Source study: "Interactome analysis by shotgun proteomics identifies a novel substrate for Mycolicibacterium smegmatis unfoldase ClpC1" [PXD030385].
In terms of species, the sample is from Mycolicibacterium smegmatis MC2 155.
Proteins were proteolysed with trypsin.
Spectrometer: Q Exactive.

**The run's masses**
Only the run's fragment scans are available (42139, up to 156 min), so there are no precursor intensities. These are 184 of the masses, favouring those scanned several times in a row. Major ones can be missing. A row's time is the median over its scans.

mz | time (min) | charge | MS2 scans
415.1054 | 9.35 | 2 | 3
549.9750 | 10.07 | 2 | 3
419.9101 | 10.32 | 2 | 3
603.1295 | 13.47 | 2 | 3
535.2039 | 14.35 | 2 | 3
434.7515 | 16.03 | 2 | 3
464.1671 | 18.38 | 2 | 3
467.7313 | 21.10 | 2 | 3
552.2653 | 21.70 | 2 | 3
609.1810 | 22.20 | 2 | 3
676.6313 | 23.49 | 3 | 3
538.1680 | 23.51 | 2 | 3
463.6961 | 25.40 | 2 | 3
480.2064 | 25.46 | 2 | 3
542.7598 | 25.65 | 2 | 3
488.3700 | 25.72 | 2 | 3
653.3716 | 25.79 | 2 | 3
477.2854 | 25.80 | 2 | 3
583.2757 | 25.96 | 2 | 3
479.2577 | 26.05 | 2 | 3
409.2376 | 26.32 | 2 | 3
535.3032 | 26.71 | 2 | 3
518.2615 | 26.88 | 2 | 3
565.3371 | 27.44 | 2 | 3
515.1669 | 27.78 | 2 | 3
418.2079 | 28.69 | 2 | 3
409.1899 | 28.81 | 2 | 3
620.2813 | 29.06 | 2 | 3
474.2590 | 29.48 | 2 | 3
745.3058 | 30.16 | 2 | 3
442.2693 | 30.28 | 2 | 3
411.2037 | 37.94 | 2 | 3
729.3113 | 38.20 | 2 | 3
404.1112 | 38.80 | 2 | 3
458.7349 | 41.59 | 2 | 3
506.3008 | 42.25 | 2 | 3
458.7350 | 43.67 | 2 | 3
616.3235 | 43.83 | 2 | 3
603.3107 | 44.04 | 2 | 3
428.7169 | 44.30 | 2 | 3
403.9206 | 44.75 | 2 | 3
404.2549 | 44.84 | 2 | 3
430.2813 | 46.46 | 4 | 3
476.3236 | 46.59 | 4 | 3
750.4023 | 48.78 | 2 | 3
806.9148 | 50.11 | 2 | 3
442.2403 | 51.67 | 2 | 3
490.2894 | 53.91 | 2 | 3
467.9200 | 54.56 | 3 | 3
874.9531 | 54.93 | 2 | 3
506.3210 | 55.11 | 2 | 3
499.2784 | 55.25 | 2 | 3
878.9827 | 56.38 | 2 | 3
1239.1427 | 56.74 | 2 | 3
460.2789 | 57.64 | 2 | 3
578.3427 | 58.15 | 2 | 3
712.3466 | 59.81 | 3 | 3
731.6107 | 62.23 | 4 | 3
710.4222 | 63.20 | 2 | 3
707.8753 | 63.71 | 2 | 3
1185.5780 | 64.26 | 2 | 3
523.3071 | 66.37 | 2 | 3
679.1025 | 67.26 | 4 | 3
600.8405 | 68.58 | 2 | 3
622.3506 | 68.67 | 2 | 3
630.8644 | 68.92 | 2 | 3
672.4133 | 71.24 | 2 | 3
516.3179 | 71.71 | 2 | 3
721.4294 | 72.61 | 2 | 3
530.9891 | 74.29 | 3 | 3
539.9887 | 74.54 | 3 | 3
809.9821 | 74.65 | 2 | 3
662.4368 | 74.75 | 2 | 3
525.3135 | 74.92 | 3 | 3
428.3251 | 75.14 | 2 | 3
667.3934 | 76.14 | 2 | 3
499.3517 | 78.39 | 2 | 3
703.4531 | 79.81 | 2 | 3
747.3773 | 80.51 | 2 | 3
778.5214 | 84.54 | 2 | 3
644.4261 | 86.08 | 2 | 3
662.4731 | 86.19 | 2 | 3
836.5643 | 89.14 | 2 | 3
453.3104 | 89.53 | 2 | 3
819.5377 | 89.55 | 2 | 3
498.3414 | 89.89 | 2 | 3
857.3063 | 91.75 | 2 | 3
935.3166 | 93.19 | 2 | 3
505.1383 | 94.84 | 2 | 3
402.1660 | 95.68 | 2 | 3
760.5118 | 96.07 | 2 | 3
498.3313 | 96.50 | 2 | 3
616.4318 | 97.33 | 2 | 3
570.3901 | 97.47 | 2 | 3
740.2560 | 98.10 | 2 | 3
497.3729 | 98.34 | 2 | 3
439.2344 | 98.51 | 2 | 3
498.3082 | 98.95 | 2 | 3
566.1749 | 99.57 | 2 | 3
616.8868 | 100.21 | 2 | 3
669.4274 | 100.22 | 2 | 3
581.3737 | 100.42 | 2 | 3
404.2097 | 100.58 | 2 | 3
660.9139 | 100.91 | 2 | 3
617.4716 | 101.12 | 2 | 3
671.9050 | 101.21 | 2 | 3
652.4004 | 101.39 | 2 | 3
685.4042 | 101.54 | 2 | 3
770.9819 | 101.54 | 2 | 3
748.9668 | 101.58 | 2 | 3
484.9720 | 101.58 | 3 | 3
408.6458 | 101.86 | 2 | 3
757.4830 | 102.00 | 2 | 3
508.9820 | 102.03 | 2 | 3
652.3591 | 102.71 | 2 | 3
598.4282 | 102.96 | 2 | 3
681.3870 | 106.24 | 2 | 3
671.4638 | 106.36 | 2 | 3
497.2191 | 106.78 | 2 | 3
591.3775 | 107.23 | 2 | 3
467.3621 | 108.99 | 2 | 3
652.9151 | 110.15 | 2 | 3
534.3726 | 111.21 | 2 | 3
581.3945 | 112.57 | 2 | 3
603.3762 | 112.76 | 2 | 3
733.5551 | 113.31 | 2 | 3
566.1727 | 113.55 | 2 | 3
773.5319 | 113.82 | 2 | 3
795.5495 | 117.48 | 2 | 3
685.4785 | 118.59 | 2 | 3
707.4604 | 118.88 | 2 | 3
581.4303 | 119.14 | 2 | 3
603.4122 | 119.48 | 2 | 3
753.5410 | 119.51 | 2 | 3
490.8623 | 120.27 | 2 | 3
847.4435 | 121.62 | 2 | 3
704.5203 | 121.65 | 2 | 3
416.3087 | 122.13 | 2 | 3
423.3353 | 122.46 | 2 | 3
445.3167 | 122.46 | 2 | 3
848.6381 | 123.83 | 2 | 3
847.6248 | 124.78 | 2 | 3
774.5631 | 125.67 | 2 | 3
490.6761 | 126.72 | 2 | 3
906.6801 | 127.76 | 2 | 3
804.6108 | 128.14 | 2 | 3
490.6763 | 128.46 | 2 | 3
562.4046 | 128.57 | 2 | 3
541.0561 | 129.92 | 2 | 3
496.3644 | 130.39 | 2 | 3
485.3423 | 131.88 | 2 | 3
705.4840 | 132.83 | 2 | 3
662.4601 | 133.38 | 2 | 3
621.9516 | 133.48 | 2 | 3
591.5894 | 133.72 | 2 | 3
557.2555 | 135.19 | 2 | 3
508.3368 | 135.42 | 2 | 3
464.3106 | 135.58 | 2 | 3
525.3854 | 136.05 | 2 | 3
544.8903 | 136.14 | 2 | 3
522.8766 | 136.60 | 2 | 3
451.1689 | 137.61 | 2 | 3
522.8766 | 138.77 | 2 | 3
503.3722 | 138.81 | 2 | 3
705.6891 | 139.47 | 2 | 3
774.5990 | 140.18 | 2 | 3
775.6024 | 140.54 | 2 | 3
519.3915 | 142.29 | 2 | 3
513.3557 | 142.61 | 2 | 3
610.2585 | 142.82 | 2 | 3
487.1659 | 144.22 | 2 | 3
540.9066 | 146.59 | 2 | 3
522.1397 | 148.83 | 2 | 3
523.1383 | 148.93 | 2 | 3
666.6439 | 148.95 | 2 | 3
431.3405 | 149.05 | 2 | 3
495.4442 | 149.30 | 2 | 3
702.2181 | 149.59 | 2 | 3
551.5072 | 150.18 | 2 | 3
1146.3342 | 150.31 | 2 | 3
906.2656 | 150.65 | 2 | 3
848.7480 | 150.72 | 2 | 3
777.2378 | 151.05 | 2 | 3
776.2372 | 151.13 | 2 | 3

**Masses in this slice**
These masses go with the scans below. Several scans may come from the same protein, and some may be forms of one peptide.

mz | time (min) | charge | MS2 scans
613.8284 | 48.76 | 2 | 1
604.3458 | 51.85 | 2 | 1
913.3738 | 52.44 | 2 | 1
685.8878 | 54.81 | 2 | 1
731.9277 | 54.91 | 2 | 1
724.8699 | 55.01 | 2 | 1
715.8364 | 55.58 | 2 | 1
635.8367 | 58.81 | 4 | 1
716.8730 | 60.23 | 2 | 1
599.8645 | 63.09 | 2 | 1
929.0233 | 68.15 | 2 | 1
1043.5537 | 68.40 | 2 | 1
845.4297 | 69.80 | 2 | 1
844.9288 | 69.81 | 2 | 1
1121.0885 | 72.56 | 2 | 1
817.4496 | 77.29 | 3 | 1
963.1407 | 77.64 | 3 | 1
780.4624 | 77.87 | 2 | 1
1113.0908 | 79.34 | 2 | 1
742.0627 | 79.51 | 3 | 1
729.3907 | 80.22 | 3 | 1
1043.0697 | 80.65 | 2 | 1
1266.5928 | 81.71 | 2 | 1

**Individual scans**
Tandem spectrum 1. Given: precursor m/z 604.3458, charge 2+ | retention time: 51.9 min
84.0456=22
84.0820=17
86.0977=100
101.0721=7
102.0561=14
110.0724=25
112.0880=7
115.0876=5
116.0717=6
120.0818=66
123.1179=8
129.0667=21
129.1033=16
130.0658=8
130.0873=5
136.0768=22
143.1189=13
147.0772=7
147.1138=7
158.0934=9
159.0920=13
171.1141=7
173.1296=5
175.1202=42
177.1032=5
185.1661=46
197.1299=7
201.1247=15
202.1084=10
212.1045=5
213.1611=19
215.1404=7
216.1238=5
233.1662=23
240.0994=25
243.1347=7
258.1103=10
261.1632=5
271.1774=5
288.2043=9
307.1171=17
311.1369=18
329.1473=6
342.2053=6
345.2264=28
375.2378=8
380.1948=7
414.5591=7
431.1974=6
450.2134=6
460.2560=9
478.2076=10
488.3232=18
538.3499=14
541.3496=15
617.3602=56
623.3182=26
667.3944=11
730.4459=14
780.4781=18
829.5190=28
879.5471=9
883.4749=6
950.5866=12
Matches:
#1 EQAVLEHLLR: 0.99
From: Magnesium chelatase (MSMEG_5512, A0R3L1)
Annotated peaks:
ion	m/z
E-18 immonium	84.05
L/I immonium	86.10
Q immonium	101.07
a1	102.06
H immonium	110.07
R-17 immonium	112.09
y1-17	158.09
y1	175.12
b2-18	240.10
b2	258.11
y2-17	271.18
y2	288.20
b3-18	311.14
b3	329.15
int(VLE)	342.21
int(LEH)	380.19
y4	538.35
y5	667.39
y6	780.48
y7	879.55
y8	950.59

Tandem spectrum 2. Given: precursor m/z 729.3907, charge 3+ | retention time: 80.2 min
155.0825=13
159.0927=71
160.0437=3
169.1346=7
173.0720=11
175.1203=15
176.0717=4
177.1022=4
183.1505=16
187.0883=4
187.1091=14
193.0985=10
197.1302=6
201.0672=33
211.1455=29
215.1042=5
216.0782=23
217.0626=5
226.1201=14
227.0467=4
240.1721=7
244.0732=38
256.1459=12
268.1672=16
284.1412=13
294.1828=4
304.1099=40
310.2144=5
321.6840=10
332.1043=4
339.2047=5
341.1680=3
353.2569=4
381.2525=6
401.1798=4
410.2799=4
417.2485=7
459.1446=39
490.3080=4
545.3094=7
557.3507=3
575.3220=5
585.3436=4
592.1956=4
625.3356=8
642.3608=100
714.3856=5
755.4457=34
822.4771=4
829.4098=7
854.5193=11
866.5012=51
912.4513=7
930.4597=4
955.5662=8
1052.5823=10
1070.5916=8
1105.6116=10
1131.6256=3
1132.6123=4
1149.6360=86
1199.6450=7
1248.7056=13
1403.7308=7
Matches:
#1 DVWPGILGFEDTVIPQLER at M+2: 0.99
From: Magnesium chelatase (MSMEG_5512, A0R3L1)
Annotated peaks:
ion	m/z
W immonium	159.09
y1	175.12
a2	187.11
b2	215.10
int(PGI)	268.17
int(VIP)	310.21
y5^2+	321.68
int(IPQ)	339.20
int(PGIL)	381.25
y3	417.25
y4	545.31
int(PGILGF)	585.34
y5-17	625.34
y5	642.36
y6	755.45
y7	854.52
y8	955.57
y9-18	1052.58
y9	1070.59
y10	1199.65
y12	1403.73

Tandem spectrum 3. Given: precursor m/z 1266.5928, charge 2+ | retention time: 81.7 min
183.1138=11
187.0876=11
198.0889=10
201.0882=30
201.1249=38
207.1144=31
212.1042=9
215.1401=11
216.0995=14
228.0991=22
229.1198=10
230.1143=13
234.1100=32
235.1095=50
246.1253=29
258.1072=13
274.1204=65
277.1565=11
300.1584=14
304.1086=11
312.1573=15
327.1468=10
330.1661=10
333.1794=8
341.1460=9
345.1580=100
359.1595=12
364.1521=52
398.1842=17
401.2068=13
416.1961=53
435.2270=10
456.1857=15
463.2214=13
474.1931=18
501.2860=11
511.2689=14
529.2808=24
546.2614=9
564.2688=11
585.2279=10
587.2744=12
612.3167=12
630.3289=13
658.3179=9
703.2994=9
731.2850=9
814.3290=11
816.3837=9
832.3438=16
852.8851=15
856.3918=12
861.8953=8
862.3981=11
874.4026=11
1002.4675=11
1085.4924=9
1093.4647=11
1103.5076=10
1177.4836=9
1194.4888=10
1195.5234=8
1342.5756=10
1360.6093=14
Matches:
#1 SWAALTDEQTQEFNTIYAEVTGG at M+1: 0.99
From: ABC transporter solute-binding protein (MSMEI_3196, I7GAV7)
Annotated peaks:
ion	m/z
int(VT-18)	183.11
int(AE)	201.09
int(VT)	201.12
int(YA-28)	207.11
int(QT-18)	212.10
int(LT)	215.14
y3-18	216.10
int(EV)	229.12
int(QT)	230.11
y3	234.11
int(YA)	235.11
a2	246.13
b2	274.12
int(IY)	277.16
int(AEV)	300.16
int(LTD-18)	312.16
b3-18	327.15
int(LTD)	330.17
y4	333.18
int(EQT-18)	341.15
b3	345.16
int(EQT)	359.16
int(YAE)	364.15
b4-18	398.18
int(ALTD)	401.21
b4	416.20
int(YAEV)	463.22
a5	501.29
b5-18	511.27
b5	529.28
b6-18	612.32
b6	630.33
b8-18	856.39
b8	874.40
b9	1002.47
b10-18	1085.49
b10	1103.51
b12	1360.61

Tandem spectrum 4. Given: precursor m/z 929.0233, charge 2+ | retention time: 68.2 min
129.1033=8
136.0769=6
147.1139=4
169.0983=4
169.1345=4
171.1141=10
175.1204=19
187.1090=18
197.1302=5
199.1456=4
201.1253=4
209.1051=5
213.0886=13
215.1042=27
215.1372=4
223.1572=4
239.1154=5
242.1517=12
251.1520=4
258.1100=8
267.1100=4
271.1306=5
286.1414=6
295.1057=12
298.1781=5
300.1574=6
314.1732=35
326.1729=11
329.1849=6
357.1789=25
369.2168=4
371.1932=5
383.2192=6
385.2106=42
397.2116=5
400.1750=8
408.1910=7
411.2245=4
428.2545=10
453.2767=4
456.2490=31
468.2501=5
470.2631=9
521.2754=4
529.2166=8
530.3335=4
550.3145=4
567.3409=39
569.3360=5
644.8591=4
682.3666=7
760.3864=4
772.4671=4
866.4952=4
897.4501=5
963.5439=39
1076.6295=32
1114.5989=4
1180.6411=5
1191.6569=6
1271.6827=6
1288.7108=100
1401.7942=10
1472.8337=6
Matches:
#1 DVVAALPDLPAIDAIAHR: 0.99
From: Magnesium chelatase (MSMEG_5512, A0R3L1)
Annotated peaks:
ion	m/z
int(PA)	169.10
int(VA)	171.11
y1	175.12
a2	187.11
int(VV)	199.15
int(AH)	209.11
int(PD)	213.09
b2	215.10
int(VAA)	242.15
int(AID)	300.16
b3	314.17
int(LPD)	326.17
int(AIDA)	371.19
y3	383.22
b4	385.21
int(ALPD)	397.21
a5	428.25
b5	456.25
int(PAIDA)	468.25
y5-17	550.31
y5	567.34
b6	569.34
y12^2+	644.86
y6	682.37
y8	866.50
y9	963.54
y10	1076.63
y11	1191.66
y12-17	1271.68
y12	1288.71
y13	1401.79
y14	1472.83

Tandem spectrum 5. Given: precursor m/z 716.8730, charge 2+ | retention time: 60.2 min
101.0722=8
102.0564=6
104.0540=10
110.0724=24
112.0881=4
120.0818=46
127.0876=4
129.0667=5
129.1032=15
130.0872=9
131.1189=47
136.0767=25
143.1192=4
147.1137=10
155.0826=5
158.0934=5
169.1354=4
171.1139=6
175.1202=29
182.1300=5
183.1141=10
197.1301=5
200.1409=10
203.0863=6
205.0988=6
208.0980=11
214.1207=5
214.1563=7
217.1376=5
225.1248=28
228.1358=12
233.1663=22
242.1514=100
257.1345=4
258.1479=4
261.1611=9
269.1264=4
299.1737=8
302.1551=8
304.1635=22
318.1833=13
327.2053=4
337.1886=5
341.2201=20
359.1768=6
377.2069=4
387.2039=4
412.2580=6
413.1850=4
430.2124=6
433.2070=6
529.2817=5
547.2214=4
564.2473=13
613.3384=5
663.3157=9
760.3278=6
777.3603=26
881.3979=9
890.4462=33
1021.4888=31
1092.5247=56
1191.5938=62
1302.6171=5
Matches:
#1 IQVAMLNVMEER: 0.99
From: Magnesium chelatase (MSMEG_5512, A0R3L1)
Annotated peaks:
ion	m/z
Q immonium	101.07
E immonium	102.06
M immonium	104.05
R-17 immonium	112.09
int(VA-28)	143.12
y1-17	158.09
int(VA)	171.11
y1	175.12
int(QV-28)	200.14
int(AM)	203.09
int(NV)	214.12
a2	214.16
b2-17	225.12
int(QV)	228.14
b2	242.15
int(QVA)	299.17
int(VAM)	302.16
y2	304.16
int(LNV)	327.21
b3	341.22
int(MLN)	359.18
b4	412.26
int(QVAM)	430.21
y3	433.21
y4-17	547.22
y4	564.25
y5	663.32
y6-17	760.33
y6	777.36
y7	890.45
y8	1021.49
y9	1092.52
y10	1191.59
y11-17	1302.62

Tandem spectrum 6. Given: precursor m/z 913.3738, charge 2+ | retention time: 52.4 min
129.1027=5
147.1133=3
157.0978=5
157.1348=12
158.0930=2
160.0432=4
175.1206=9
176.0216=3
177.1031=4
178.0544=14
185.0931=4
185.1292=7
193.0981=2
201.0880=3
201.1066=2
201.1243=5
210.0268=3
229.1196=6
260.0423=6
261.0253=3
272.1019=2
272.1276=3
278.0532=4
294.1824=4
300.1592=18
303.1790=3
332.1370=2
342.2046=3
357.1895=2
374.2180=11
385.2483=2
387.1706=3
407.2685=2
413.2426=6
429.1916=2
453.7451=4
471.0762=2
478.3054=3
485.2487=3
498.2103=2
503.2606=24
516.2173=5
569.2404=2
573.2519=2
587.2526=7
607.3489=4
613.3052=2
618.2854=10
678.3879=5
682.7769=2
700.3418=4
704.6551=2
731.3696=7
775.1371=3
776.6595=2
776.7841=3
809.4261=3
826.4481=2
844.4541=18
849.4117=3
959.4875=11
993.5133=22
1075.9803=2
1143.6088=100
Matches: no peptide assigned

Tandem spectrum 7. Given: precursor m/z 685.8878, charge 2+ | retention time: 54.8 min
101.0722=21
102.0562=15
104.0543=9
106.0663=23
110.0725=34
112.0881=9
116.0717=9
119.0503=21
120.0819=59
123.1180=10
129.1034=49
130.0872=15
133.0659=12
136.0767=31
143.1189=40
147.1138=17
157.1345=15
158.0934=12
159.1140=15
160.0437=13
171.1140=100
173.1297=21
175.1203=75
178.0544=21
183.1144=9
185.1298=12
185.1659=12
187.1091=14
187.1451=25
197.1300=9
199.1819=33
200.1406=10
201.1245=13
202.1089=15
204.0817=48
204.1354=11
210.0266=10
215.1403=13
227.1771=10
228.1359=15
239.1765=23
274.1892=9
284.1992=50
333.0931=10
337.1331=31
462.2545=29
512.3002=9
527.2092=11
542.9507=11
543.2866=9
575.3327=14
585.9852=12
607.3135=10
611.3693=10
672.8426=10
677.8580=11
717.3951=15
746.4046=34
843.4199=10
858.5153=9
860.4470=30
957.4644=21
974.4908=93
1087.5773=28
Matches:
#1 VALINNGNLGMVR: 0.99
From: Acetolactate synthase (ilvB, I7FZV4)
Annotated peaks:
ion	m/z
M immonium	104.05
R-17 immonium	112.09
a2	143.12
y1-17	158.09
b2	171.11
y1	175.12
y2	274.19
b3	284.20
y4	462.25
y5	575.33
y7	746.40
y8-17	843.42
y8	860.45
y9-17	957.46
y9	974.49
y10	1087.58

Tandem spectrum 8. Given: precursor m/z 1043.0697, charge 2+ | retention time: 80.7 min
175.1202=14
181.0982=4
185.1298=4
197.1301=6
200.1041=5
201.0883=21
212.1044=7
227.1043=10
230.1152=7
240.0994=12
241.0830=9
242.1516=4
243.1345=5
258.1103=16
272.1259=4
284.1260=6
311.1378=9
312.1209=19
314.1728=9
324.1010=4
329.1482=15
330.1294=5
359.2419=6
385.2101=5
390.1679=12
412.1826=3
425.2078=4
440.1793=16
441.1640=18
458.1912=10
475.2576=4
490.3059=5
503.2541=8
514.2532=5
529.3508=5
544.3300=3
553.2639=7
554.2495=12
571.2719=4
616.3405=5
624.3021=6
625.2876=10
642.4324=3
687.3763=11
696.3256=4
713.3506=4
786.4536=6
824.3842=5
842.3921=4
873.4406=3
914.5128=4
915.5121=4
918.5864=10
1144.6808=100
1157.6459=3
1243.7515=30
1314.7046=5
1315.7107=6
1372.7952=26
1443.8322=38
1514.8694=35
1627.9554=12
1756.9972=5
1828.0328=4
Matches:
#1 QEAELAAEVPEYLLAVLAR: 0.99
From: Magnesium chelatase (MSMEG_5512, A0R3L1)
Annotated peaks:
ion	m/z
y1	175.12
int(LA)	185.13
int(VP)	197.13
int(EA)	201.09
int(PE)	227.10
a2	230.12
b2-18	240.10
b2-17	241.08
int(EL)	243.13
b2	258.11
int(AAE)	272.13
b3-18	311.14
b3-17	312.12
int(AEL)	314.17
b3	329.15
int(EAE)	330.13
y3	359.24
int(AELA)	385.21
int(PEY)	390.17
b4-18	440.18
b4-17	441.16
b4	458.19
int(PEYL)	503.25
y5	529.35
b5-18	553.26
b5-17	554.25
b5	571.27
int(PEYLL)	616.34
b6-18	624.30
b6-17	625.29
y6	642.43
int(PEYLLA)	687.38
b7-17	696.33
b7	713.35
b8-18	824.38
b8	842.39
y17^2+	914.51
y8	918.59
y10	1144.68
y11	1243.75
y12	1372.80
y13	1443.83
y14	1514.87
y15	1627.96
y16	1757.00
y17	1828.03

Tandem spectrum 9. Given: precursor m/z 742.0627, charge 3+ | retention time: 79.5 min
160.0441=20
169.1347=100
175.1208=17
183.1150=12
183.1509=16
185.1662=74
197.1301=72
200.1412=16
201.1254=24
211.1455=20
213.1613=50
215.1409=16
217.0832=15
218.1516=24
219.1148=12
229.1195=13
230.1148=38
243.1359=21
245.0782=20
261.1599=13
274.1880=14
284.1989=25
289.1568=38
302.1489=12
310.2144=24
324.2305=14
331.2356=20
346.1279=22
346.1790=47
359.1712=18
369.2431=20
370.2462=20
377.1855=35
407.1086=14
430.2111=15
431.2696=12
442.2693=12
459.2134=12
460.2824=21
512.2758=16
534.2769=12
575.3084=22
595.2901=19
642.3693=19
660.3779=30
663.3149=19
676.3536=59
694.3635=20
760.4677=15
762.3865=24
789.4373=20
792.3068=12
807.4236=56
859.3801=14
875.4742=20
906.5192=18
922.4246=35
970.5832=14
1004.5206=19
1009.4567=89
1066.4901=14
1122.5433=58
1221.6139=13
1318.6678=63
Matches:
#1 LVAFTQFVPVLSDMTDELAK: 0.99
From: ABC transporter solute-binding protein (MSMEI_3196, I7GAV7)
Annotated peaks:
ion	m/z
int(VP-28)	169.13
a2	185.17
int(VP)	197.13
y2-18	200.14
y2-17	201.13
b2	213.16
int(EL-28)	215.14
int(TD)	217.08
y2	218.15
int(AF)	219.11
int(TQ)	230.11
int(EL)	243.14
int(DE)	245.08
b3	284.20
int(PVL)	310.21
y3	331.24
int(TDE)	346.13
int(FTQ-18)	359.17
int(FTQ)	377.19
b4	431.27
y4-18	442.27
int(TDEL)	459.21
y4	460.28
int(PVLSD)	512.28
y5	575.31
b6-18	642.37
b6	660.38
y6	676.35
b7-18	789.44
b8	906.52
y8	922.42
y9	1009.46
y10	1122.54
y11	1221.61
y12	1318.67

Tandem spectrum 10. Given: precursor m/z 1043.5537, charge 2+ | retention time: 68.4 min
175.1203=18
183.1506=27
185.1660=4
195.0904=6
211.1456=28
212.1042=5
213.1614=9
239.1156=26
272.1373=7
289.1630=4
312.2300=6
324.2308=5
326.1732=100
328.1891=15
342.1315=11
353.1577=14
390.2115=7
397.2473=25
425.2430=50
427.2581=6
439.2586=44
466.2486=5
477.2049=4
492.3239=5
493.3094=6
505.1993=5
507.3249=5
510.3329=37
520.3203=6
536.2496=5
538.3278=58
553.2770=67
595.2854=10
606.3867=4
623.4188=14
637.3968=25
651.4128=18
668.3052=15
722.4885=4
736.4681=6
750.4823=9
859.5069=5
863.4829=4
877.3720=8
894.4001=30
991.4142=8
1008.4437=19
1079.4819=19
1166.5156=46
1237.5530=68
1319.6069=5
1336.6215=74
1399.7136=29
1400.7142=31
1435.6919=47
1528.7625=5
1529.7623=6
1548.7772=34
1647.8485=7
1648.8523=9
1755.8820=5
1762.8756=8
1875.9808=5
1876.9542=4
Matches:
#1 LPLDVLVVASANPEDYTNR: 0.99
From: Magnesium chelatase (MSMEG_5512, A0R3L1)
Annotated peaks:
ion	m/z
y1	175.12
a2	183.15
int(VL-28)	185.17
b2	211.15
int(NP)	212.10
int(VL)	213.16
y2-17	272.14
y2	289.16
int(VLV)	312.23
b3	324.23
int(PLD)	326.17
int(LDV)	328.19
int(PED)	342.13
y3	390.21
int(PLDV)	425.24
int(DVLV)	427.26
b4	439.26
int(PEDY)	505.20
a5	510.33
b5-18	520.32
y4-17	536.25
b5	538.33
y4	553.28
a6	623.42
int(PLDVLV)	637.40
b6	651.41
y5	668.31
a7	722.49
b7	750.48
y7-17	877.37
y7	894.40
y8-17	991.41
y8	1008.44
y9	1079.48
y10	1166.52
y11	1237.55
y12-17	1319.61
y12	1336.62
y13	1435.69
y14	1548.78
y15	1647.85
y15 M+1	1648.85
y16	1762.88

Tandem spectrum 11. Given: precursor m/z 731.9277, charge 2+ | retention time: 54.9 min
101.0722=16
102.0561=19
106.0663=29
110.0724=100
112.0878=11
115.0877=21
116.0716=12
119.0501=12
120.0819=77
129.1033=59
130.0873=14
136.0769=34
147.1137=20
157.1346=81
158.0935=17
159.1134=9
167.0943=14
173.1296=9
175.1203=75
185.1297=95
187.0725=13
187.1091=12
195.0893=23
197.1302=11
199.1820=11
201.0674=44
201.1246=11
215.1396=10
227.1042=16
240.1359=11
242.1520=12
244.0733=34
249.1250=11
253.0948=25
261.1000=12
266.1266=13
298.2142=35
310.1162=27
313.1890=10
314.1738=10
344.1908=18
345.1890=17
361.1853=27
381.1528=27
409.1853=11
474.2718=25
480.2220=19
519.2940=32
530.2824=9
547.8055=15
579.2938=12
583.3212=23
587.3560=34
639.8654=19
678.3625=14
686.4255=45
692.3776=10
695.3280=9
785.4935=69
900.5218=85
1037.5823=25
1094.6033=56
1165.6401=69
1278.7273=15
Matches:
#1 ALIAGHDVVLLGER: 0.99
From: Magnesium chelatase (MSMEG_5512, A0R3L1)
Annotated peaks:
ion	m/z
E immonium	102.06
H immonium	110.07
R-17 immonium	112.09
a2	157.13
y1-17	158.09
int(GH-28)	167.09
y1	175.12
b2	185.13
int(GE)	187.07
int(GH)	195.09
int(IAG)	242.15
int(HD)	253.09
int(AGH)	266.13
b3	298.21
int(GHD)	310.12
int(DVV)	314.17
y3	361.19
int(AGHD)	381.15
int(GHDV)	409.19
y4	474.27
y9^2+	519.29
y10^2+	547.81
y11^2+	583.32
y5	587.36
y12^2+	639.87
b7	678.36
y6	686.43
y7	785.49
y8	900.52
y9	1037.58
y10	1094.60
y11	1165.64
y12	1278.73

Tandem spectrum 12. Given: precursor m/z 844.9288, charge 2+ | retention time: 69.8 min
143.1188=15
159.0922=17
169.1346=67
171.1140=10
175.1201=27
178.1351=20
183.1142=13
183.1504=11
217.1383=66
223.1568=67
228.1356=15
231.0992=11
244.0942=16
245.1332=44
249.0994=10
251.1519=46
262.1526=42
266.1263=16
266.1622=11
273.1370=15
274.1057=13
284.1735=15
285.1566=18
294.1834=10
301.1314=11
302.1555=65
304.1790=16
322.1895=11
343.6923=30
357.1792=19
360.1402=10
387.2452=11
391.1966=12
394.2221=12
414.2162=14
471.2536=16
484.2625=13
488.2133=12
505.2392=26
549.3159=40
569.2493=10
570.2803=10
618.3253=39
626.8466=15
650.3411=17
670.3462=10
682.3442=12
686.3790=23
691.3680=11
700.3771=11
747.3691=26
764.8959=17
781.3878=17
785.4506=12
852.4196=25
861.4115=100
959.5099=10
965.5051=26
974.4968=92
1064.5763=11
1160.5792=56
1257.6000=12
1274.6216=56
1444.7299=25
Matches:
#1 LMGLNWLNEINESR: 0.99
From: ABC transporter solute-binding protein (MSMEI_3196, I7GAV7)
Annotated peaks:
ion	m/z
int(GL-28)	143.12
W immonium	159.09
int(GL)	171.11
y1	175.12
a2	217.14
int(LN)	228.14
int(NE)	244.09
b2	245.13
y2	262.15
int(NW-28)	273.14
int(GLN)	285.16
int(NW)	301.13
b3	302.16
int(LNE)	357.18
y3	391.20
int(LNW)	414.22
y4-17	488.21
y4	505.24
y5	618.33
y6	747.37
y7	861.41
y8	974.50
y9	1160.58
y10-17	1257.60
y10	1274.62
y12	1444.73

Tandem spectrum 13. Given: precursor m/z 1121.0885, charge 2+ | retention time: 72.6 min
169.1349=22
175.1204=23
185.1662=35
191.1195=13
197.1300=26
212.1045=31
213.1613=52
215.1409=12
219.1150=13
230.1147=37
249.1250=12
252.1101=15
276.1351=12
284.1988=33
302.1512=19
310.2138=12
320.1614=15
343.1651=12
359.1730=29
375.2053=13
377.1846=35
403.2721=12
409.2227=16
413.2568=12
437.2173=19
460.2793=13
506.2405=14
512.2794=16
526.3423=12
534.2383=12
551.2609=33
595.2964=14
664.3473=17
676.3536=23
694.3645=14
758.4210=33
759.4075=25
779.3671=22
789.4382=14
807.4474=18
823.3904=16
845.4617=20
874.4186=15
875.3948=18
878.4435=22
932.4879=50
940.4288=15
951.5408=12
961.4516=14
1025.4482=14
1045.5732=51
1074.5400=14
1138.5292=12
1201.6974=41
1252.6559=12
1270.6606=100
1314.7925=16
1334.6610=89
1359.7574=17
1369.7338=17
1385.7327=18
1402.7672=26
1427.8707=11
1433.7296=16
Matches:
#1 LVAFTQFVPVLSDM[Oxidation]TDELAK at M+1: 0.90
From: ABC transporter solute-binding protein (MSMEI_3196, I7GAV7)
Annotated peaks:
ion	m/z
a2	185.17
b2	213.16
b3	284.20
int(AFT-18)	302.15
int(PVL)	310.21
int(AFT)	320.16
int(FTQ-18)	359.17
int(QFV)	375.21
int(FTQ)	377.18
b4-18	413.26
y4	460.28
y6	676.35
b7-18	789.44
b7	807.45
y7	823.39
y8-64	874.42
y9-64	961.45
y9	1025.45
y10-64	1074.54
y10	1138.53
y12-64	1270.66
y12	1334.66
y13-64	1369.73
y13	1433.73

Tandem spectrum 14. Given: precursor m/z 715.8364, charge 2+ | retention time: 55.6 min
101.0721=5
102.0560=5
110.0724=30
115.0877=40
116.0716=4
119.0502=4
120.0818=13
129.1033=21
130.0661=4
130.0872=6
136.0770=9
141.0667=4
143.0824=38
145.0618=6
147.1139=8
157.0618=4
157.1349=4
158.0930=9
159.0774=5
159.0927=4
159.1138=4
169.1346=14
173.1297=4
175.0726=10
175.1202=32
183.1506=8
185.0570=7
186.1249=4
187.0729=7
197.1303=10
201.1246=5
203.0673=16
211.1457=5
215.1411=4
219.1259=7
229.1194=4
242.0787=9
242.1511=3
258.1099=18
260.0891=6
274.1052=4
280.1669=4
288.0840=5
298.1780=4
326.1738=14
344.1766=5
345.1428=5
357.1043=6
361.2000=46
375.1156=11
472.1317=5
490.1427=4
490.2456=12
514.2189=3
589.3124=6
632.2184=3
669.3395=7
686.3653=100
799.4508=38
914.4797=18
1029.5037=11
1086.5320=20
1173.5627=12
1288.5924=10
Matches:
#1 AADSGDDLPVEWR: 0.99
From: Magnesium chelatase (MSMEG_5512, A0R3L1)
Annotated peaks:
ion	m/z
E immonium	102.06
a2	115.09
b2	143.08
int(SG)	145.06
y1-17	158.09
int(AD-28)	159.08
W immonium	159.09
int(PV-28)	169.13
int(DS-28)	175.07
y1	175.12
int(LP-28)	183.15
int(DS-18)	185.06
int(AD)	187.07
int(PV)	197.13
int(DL-28)	201.12
int(DS)	203.07
int(LP)	211.15
int(DL)	229.12
int(DSG-18)	242.08
b3	258.11
int(DSG)	260.09
int(ADS)	274.11
int(GDD)	288.08
int(DLP)	326.17
y2-17	344.18
b4	345.14
y2	361.20
int(DSGD)	375.12
y3	490.25
y4	589.31
b7	632.22
y5-17	669.34
y5	686.37
y6	799.45
y7	914.48
y8	1029.50
y9	1086.53
y10	1173.56
y11	1288.59

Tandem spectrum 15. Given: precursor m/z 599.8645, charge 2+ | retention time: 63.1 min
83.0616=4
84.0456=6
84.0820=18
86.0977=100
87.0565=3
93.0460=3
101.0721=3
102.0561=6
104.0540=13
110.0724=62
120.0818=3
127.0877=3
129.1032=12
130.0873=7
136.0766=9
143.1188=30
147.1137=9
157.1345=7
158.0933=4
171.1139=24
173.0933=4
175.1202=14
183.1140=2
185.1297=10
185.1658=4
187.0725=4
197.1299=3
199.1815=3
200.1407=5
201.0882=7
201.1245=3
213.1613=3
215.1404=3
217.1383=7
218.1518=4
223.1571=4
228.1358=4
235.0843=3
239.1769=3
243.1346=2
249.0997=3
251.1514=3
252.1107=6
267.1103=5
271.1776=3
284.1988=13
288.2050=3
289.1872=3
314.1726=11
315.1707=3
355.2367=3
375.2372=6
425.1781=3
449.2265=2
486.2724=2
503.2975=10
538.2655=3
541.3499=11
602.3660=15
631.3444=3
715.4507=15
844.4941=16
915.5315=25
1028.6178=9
Matches:
#1 AVIAELVQSLR: 0.99
From: Acetolactate synthase (ilvB, I7FZV4)
Annotated peaks:
ion	m/z
E-18 immonium	84.05
L/I immonium	86.10
Q immonium	101.07
E immonium	102.06
a2	143.12
int(IA-28)	157.13
y1-17	158.09
b2	171.11
int(AE-28)	173.09
y1	175.12
int(SL-18)	183.11
int(IA)	185.13
int(VI-28)	185.17
int(VQ-28)	200.14
int(AE)	201.09
int(SL)	201.12
int(VI)	213.16
int(EL-28)	215.14
int(VQ)	228.14
int(EL)	243.13
y2-17	271.18
b3	284.20
y2	288.21
int(IAE)	314.17
int(VQS)	315.17
b4	355.24
y3	375.24
y4-17	486.27
y4	503.30
y5	602.37
y6	715.45
y7	844.49
y8	915.53
y9	1028.62

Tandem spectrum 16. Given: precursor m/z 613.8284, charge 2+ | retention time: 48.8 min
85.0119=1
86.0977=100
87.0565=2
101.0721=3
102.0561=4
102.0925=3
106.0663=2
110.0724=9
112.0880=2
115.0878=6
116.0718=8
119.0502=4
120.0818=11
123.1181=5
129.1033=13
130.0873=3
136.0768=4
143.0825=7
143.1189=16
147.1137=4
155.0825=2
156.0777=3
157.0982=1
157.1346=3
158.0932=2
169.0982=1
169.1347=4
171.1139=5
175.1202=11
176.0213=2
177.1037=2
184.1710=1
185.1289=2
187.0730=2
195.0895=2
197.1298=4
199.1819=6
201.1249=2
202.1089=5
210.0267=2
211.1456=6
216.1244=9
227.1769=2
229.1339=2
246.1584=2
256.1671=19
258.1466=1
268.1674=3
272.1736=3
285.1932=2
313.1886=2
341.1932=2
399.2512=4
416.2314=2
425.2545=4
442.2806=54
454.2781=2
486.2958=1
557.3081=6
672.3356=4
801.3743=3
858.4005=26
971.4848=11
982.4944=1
Matches:
#1 AAILGEDDPVAR: 0.99
From: Magnesium chelatase (MSMEG_5512, A0R3L1)
Annotated peaks:
ion	m/z
L/I immonium	86.10
E immonium	102.06
R-17 immonium	112.09
a2	115.09
b2	143.08
int(LG-28)	143.12
int(AI-28)	157.13
y1-17	158.09
int(PV-28)	169.13
int(LG)	171.11
y1	175.12
int(AI)	185.13
int(GE)	187.07
int(PV)	197.13
int(IL-28)	199.18
int(IL)	227.18
y2-17	229.13
y2	246.16
b3	256.17
int(PVA)	268.17
y4-17	425.25
y4	442.28
y5	557.31
y6	672.34
y7	801.37
y8	858.40
y9	971.48

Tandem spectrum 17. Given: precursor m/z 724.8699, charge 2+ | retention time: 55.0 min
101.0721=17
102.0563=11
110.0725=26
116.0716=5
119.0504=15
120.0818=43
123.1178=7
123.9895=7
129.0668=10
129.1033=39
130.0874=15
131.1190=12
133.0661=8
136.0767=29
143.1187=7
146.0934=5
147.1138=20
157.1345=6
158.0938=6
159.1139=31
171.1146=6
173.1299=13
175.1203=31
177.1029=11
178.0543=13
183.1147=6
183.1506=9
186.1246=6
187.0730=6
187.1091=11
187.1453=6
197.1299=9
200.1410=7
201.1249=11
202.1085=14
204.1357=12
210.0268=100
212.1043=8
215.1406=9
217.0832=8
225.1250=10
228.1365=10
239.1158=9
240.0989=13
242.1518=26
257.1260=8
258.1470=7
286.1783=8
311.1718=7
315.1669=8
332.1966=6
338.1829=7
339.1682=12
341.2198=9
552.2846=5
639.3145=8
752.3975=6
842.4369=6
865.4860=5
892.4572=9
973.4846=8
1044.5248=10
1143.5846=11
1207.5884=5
Against scan 5, this peptide measures about 15.99 Da heavier. The peaks in common include scan 5's b2, b3 and y1. Moved by the same mass: that scan's y10 to 1207.59.
Matches:
#1 IQVAM[Oxidation]LNVMEER: 0.70
#2 IQVAMLNVM[Oxidation]EER: 0.20
Localization is not certain.
From: Magnesium chelatase (MSMEG_5512, A0R3L1)
Annotated peaks (top candidate):
ion	m/z
Q immonium	101.07
E immonium	102.06
y1-17	158.09
y1	175.12
b2-17	225.13
b2	242.15
b3	341.22
y10-64	1143.58
y10	1207.59

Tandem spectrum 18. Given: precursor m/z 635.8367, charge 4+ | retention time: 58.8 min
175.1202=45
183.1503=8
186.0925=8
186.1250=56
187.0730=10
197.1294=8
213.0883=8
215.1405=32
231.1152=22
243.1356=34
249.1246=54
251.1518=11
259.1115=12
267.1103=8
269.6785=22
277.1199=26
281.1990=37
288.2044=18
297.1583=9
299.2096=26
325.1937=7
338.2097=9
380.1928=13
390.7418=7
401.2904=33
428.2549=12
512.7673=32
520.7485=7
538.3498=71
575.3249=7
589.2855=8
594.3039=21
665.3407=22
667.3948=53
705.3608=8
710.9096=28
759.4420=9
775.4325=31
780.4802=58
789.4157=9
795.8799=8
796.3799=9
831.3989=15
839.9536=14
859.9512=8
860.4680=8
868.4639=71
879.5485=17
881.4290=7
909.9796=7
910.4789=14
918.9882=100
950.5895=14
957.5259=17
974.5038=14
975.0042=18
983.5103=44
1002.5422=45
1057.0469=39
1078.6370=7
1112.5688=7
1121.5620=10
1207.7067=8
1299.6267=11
Against scan 1, the neutral mass is about 1332.64 Da heavier. Shared peaks include that scan's y1, y2, y4, y5, y6, y7 and y8.
Matches:
#1 GKLEFETGEEGREQAVLEHLLR: 0.99
From: Magnesium chelatase (MSMEG_5512, A0R3L1)
Annotated peaks:
ion	m/z
y1	175.12
b2	186.13
int(GE)	187.07
int(LE-28)	215.14
int(LE)	243.14
int(EF-28)	249.12
int(HL)	251.15
int(EF-18)	259.11
int(EH)	267.11
y4^2+	269.68
int(EF)	277.12
b3-18	281.20
y2	288.20
b3	299.21
y5-18^2+	325.19
int(LEH)	380.19
y6^2+	390.74
y3	401.29
b4	428.25
y4	538.35
b5	575.32
y5	667.39
y12^2+	710.91
y13^2+	775.43
y6	780.48
b21^3+	789.42
b14^2+	795.88
b14^2+ M+1	796.38
b15^2+	831.40
y14^2+	839.95
y15-17^2+	859.95
y15^2+	868.46
y7	879.55
y16-18^2+	909.98
y16-17^2+	910.48
y16^2+	918.99
y8	950.59
y17-18^2+	974.50
y17-17^2+	975.00
y17^2+	983.51
y18^2+	1057.05
y9	1078.64
y19-18^2+	1112.57
y19^2+	1121.56

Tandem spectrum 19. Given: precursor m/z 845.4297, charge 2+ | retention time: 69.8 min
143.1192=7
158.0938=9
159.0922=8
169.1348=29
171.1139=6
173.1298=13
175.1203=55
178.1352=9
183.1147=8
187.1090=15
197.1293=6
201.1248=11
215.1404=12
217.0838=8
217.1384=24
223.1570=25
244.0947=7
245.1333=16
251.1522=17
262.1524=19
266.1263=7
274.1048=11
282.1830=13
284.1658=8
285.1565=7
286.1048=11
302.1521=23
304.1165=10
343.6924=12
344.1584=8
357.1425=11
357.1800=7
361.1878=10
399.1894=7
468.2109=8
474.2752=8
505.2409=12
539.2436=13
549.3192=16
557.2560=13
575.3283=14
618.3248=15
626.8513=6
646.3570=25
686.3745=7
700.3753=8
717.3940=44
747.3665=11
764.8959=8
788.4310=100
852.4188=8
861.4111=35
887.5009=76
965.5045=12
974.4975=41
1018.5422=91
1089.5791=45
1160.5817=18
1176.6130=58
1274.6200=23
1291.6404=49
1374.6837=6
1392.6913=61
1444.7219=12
Matches:
#1 LMGLNWLNEINESR at M+1: 0.99
From: ABC transporter solute-binding protein (MSMEI_3196, I7GAV7)
Annotated peaks:
ion	m/z
y1-17	158.09
W immonium	159.09
y1	175.12
a2	217.14
b2	245.13
y2	262.15
int(GLN)	285.16
b3	302.15
int(LNE)	357.18
y4	505.24
y5	618.32
y6	747.37
y7	861.41
y8	974.50
y9	1160.58
y10	1274.62
y12	1444.72

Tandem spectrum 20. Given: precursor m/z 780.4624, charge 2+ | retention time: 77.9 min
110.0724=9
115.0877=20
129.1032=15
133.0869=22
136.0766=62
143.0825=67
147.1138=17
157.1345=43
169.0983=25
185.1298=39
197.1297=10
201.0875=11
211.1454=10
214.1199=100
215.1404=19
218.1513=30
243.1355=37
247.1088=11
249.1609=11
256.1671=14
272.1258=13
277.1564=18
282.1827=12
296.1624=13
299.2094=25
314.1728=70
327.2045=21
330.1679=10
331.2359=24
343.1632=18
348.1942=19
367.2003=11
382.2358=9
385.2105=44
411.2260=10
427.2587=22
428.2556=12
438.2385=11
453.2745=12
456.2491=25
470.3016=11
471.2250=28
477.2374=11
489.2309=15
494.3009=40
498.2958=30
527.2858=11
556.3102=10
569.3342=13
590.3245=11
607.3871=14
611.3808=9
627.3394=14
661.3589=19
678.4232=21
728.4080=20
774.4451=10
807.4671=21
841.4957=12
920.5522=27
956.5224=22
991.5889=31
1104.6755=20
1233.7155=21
Matches:
#1 AAAIELALEALYLAK: 0.99
From: Magnesium chelatase (MSMEG_5512, A0R3L1)
Annotated peaks:
ion	m/z
a2	115.09
y1-18	129.10
Y immonium	136.08
b2	143.08
y1	147.11
int(AI-28)	157.13
int(AI)	185.13
int(EA)	201.09
b3	214.12
int(IE-28)	215.14
y2	218.15
int(IE)	243.14
int(LY-28)	249.16
int(AAI)	256.17
int(LY)	277.16
int(AIE-18)	296.16
a4	299.21
int(AIE)	314.17
b4	327.20
y3	331.24
int(ALY)	348.19
int(AAIE)	385.21
int(AIEL)	427.26
a5	428.26
b5-18	438.24
b5	456.25
int(EALY)	477.24
y4	494.30
b6	569.33
y5	607.39
y6	678.42
y7	807.47
y8	920.55
y9	991.59
y10	1104.68
y11	1233.72

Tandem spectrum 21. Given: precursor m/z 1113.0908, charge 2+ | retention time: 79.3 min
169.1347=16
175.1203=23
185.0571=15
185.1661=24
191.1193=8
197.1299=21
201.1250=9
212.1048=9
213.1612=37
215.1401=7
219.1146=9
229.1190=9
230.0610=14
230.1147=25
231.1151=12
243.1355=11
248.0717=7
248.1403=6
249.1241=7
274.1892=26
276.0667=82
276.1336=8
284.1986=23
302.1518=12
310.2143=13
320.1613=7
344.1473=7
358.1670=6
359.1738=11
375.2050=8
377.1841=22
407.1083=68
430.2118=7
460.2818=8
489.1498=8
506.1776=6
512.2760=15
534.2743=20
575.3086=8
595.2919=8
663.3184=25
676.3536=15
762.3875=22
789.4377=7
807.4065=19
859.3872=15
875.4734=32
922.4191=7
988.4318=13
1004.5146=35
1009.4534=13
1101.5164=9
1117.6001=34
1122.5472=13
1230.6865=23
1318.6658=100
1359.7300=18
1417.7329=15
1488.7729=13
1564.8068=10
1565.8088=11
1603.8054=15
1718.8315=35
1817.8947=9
Matches:
#1 LVAFTQFVPVLSDMTDELAK at M+1: 0.99
From: ABC transporter solute-binding protein (MSMEI_3196, I7GAV7)
Annotated peaks:
ion	m/z
a2	185.17
y2-17	201.13
b2	213.16
b3	284.20
int(AFT-18)	302.15
int(PVL)	310.21
int(AFT)	320.16
int(FTQ-18)	359.17
int(QFV)	375.21
int(FTQ)	377.18
y4	460.28
int(PVLSD)	512.28
y5	575.31
y6	676.35
b7-18	789.44
y7	807.41
y8	922.42
y9	1009.45
y10	1122.55
y12	1318.67
y13	1417.73
y14	1564.81
y14 M+1	1565.81

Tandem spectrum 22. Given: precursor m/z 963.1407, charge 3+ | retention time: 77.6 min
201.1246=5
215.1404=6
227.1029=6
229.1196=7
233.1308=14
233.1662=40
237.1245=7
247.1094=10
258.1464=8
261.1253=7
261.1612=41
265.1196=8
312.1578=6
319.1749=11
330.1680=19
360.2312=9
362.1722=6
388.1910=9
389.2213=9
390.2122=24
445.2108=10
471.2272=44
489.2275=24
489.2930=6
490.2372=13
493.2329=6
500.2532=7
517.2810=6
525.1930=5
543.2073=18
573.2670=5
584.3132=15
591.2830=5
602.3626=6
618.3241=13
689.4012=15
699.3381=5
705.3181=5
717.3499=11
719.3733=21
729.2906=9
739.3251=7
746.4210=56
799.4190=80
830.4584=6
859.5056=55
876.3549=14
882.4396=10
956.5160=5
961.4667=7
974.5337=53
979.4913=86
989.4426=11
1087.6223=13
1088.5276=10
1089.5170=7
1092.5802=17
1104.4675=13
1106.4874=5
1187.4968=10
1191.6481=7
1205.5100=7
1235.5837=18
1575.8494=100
Matches:
#1 FIVPESGGDWFIDTMVIPYTTQNQK at M+1: 0.90
From: ABC transporter solute-binding protein (MSMEI_3196, I7GAV7)
Annotated peaks:
ion	m/z
a2	233.17
y2-17	258.15
b2	261.16
int(IDT-18)	312.16
int(IDT)	330.17
b3	360.23
int(PYT)	362.17
y3	389.22
int(TTQN)	445.21
y4-17	500.25
y4	517.28
int(PESGGD)	543.21
int(PYTTQ)	591.28
y5	618.32
y6	719.37
y7	882.44
y8	979.49
b10	1088.53
y9	1092.58
y10	1191.65
b11	1235.58

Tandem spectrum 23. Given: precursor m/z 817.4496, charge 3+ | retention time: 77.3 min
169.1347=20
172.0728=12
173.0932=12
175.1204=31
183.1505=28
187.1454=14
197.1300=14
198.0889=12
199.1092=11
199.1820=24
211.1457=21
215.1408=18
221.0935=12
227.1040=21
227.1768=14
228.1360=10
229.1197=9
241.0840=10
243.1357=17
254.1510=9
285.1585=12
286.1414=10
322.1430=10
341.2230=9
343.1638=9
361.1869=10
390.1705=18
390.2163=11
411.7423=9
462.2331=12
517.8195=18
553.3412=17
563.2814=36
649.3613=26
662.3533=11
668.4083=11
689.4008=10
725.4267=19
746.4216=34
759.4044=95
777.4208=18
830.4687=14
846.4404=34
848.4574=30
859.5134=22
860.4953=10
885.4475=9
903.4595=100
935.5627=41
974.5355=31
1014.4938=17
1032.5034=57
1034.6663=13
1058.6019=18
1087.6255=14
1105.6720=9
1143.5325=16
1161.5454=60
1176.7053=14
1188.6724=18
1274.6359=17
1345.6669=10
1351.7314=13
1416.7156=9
Matches:
#1 LLGGIDVGPLVAAIEEGSPVTTGER: 0.99
From: Magnesium chelatase (MSMEG_5512, A0R3L1)
Annotated peaks:
ion	m/z
int(PV-28)	169.13
y1	175.12
int(PL-28)	183.15
int(PV)	197.13
a2	199.18
int(PL)	211.15
int(IE-28)	215.14
b2	227.18
int(LGG)	228.14
int(ID)	229.12
int(IE)	243.14
int(VGP)	254.15
int(GID)	286.14
b4	341.22
int(GGID)	343.16
y3	361.19
y4	462.23
y5	563.28
y6	662.35
b7	668.41
b8	725.43
y7	759.40
y8	846.44
y9-18	885.45
y9	903.46
b10	935.56
y10-18	1014.49
y10	1032.50
b12	1105.67
y11-18	1143.53
y11	1161.55
b13	1176.71
y12	1274.64
y13	1345.67
y14	1416.72

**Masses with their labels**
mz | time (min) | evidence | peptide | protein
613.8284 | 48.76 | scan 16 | AAILGEDDPVAR | Magnesium chelatase (A0R3L1)
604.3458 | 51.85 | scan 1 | EQAVLEHLLR | Magnesium chelatase (A0R3L1)
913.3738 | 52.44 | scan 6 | unknown | -
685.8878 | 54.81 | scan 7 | VALINNGNLGMVR | ilvB
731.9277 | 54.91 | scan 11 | ALIAGHDVVLLGER | Magnesium chelatase (A0R3L1)
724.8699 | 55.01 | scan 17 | IQVAM[Oxidation]LNVMEER (site uncertain) | Magnesium chelatase (A0R3L1)
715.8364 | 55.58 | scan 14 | AADSGDDLPVEWR | Magnesium chelatase (A0R3L1)
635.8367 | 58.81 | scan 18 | GKLEFETGEEGREQAVLEHLLR | Magnesium chelatase (A0R3L1)
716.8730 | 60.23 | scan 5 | IQVAMLNVMEER | Magnesium chelatase (A0R3L1)
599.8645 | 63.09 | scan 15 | AVIAELVQSLR | ilvB
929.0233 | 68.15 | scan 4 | DVVAALPDLPAIDAIAHR | Magnesium chelatase (A0R3L1)
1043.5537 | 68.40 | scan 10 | LPLDVLVVASANPEDYTNR | Magnesium chelatase (A0R3L1)
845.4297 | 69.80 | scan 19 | LMGLNWLNEINESR at M+1 | ABC transporter solute-binding protein (I7GAV7)
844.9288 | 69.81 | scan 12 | LMGLNWLNEINESR | ABC transporter solute-binding protein (I7GAV7)
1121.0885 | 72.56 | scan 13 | LVAFTQFVPVLSDM[Oxidation]TDELAK at M+1 | ABC transporter solute-binding protein (I7GAV7)
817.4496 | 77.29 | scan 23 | LLGGIDVGPLVAAIEEGSPVTTGER | Magnesium chelatase (A0R3L1)
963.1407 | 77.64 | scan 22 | FIVPESGGDWFIDTMVIPYTTQNQK at M+1 | ABC transporter solute-binding protein (I7GAV7)
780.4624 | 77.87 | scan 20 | AAAIELALEALYLAK | Magnesium chelatase (A0R3L1)
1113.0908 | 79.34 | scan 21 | LVAFTQFVPVLSDMTDELAK at M+1 | ABC transporter solute-binding protein (I7GAV7)
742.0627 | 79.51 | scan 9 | LVAFTQFVPVLSDMTDELAK | ABC transporter solute-binding protein (I7GAV7)
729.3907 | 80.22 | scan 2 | DVWPGILGFEDTVIPQLER at M+2 | Magnesium chelatase (A0R3L1)
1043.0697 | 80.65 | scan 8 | QEAELAAEVPEYLLAVLAR | Magnesium chelatase (A0R3L1)
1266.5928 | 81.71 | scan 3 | SWAALTDEQTQEFNTIYAEVTGG at M+1 | ABC transporter solute-binding protein (I7GAV7)

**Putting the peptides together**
- Scans 1, 2, 4, 5, 8, 10, 11, 14, 16, 17, 18, 20 and 23: 12 peptides of Magnesium chelatase (MSMEG_5512, A0R3L1). These scans cover residues 42-74, 117-129, 195-206, 217-235, 267-285, 322-333, 346-367, 377-401, 406-423 and 433-447 of its 461 residues.
- Scans 3, 9, 12, 13, 19, 21 and 22: 4 peptides of ABC transporter solute-binding protein (MSMEI_3196, I7GAV7). These scans cover residues 135-148, 291-315, 333-352 and 375-397 of its 397 residues.
- Scans 7 and 15: 2 peptides of Acetolactate synthase (ilvB, I7FZV4). These scans cover residues 357-367 and 502-514 of its 618 residues.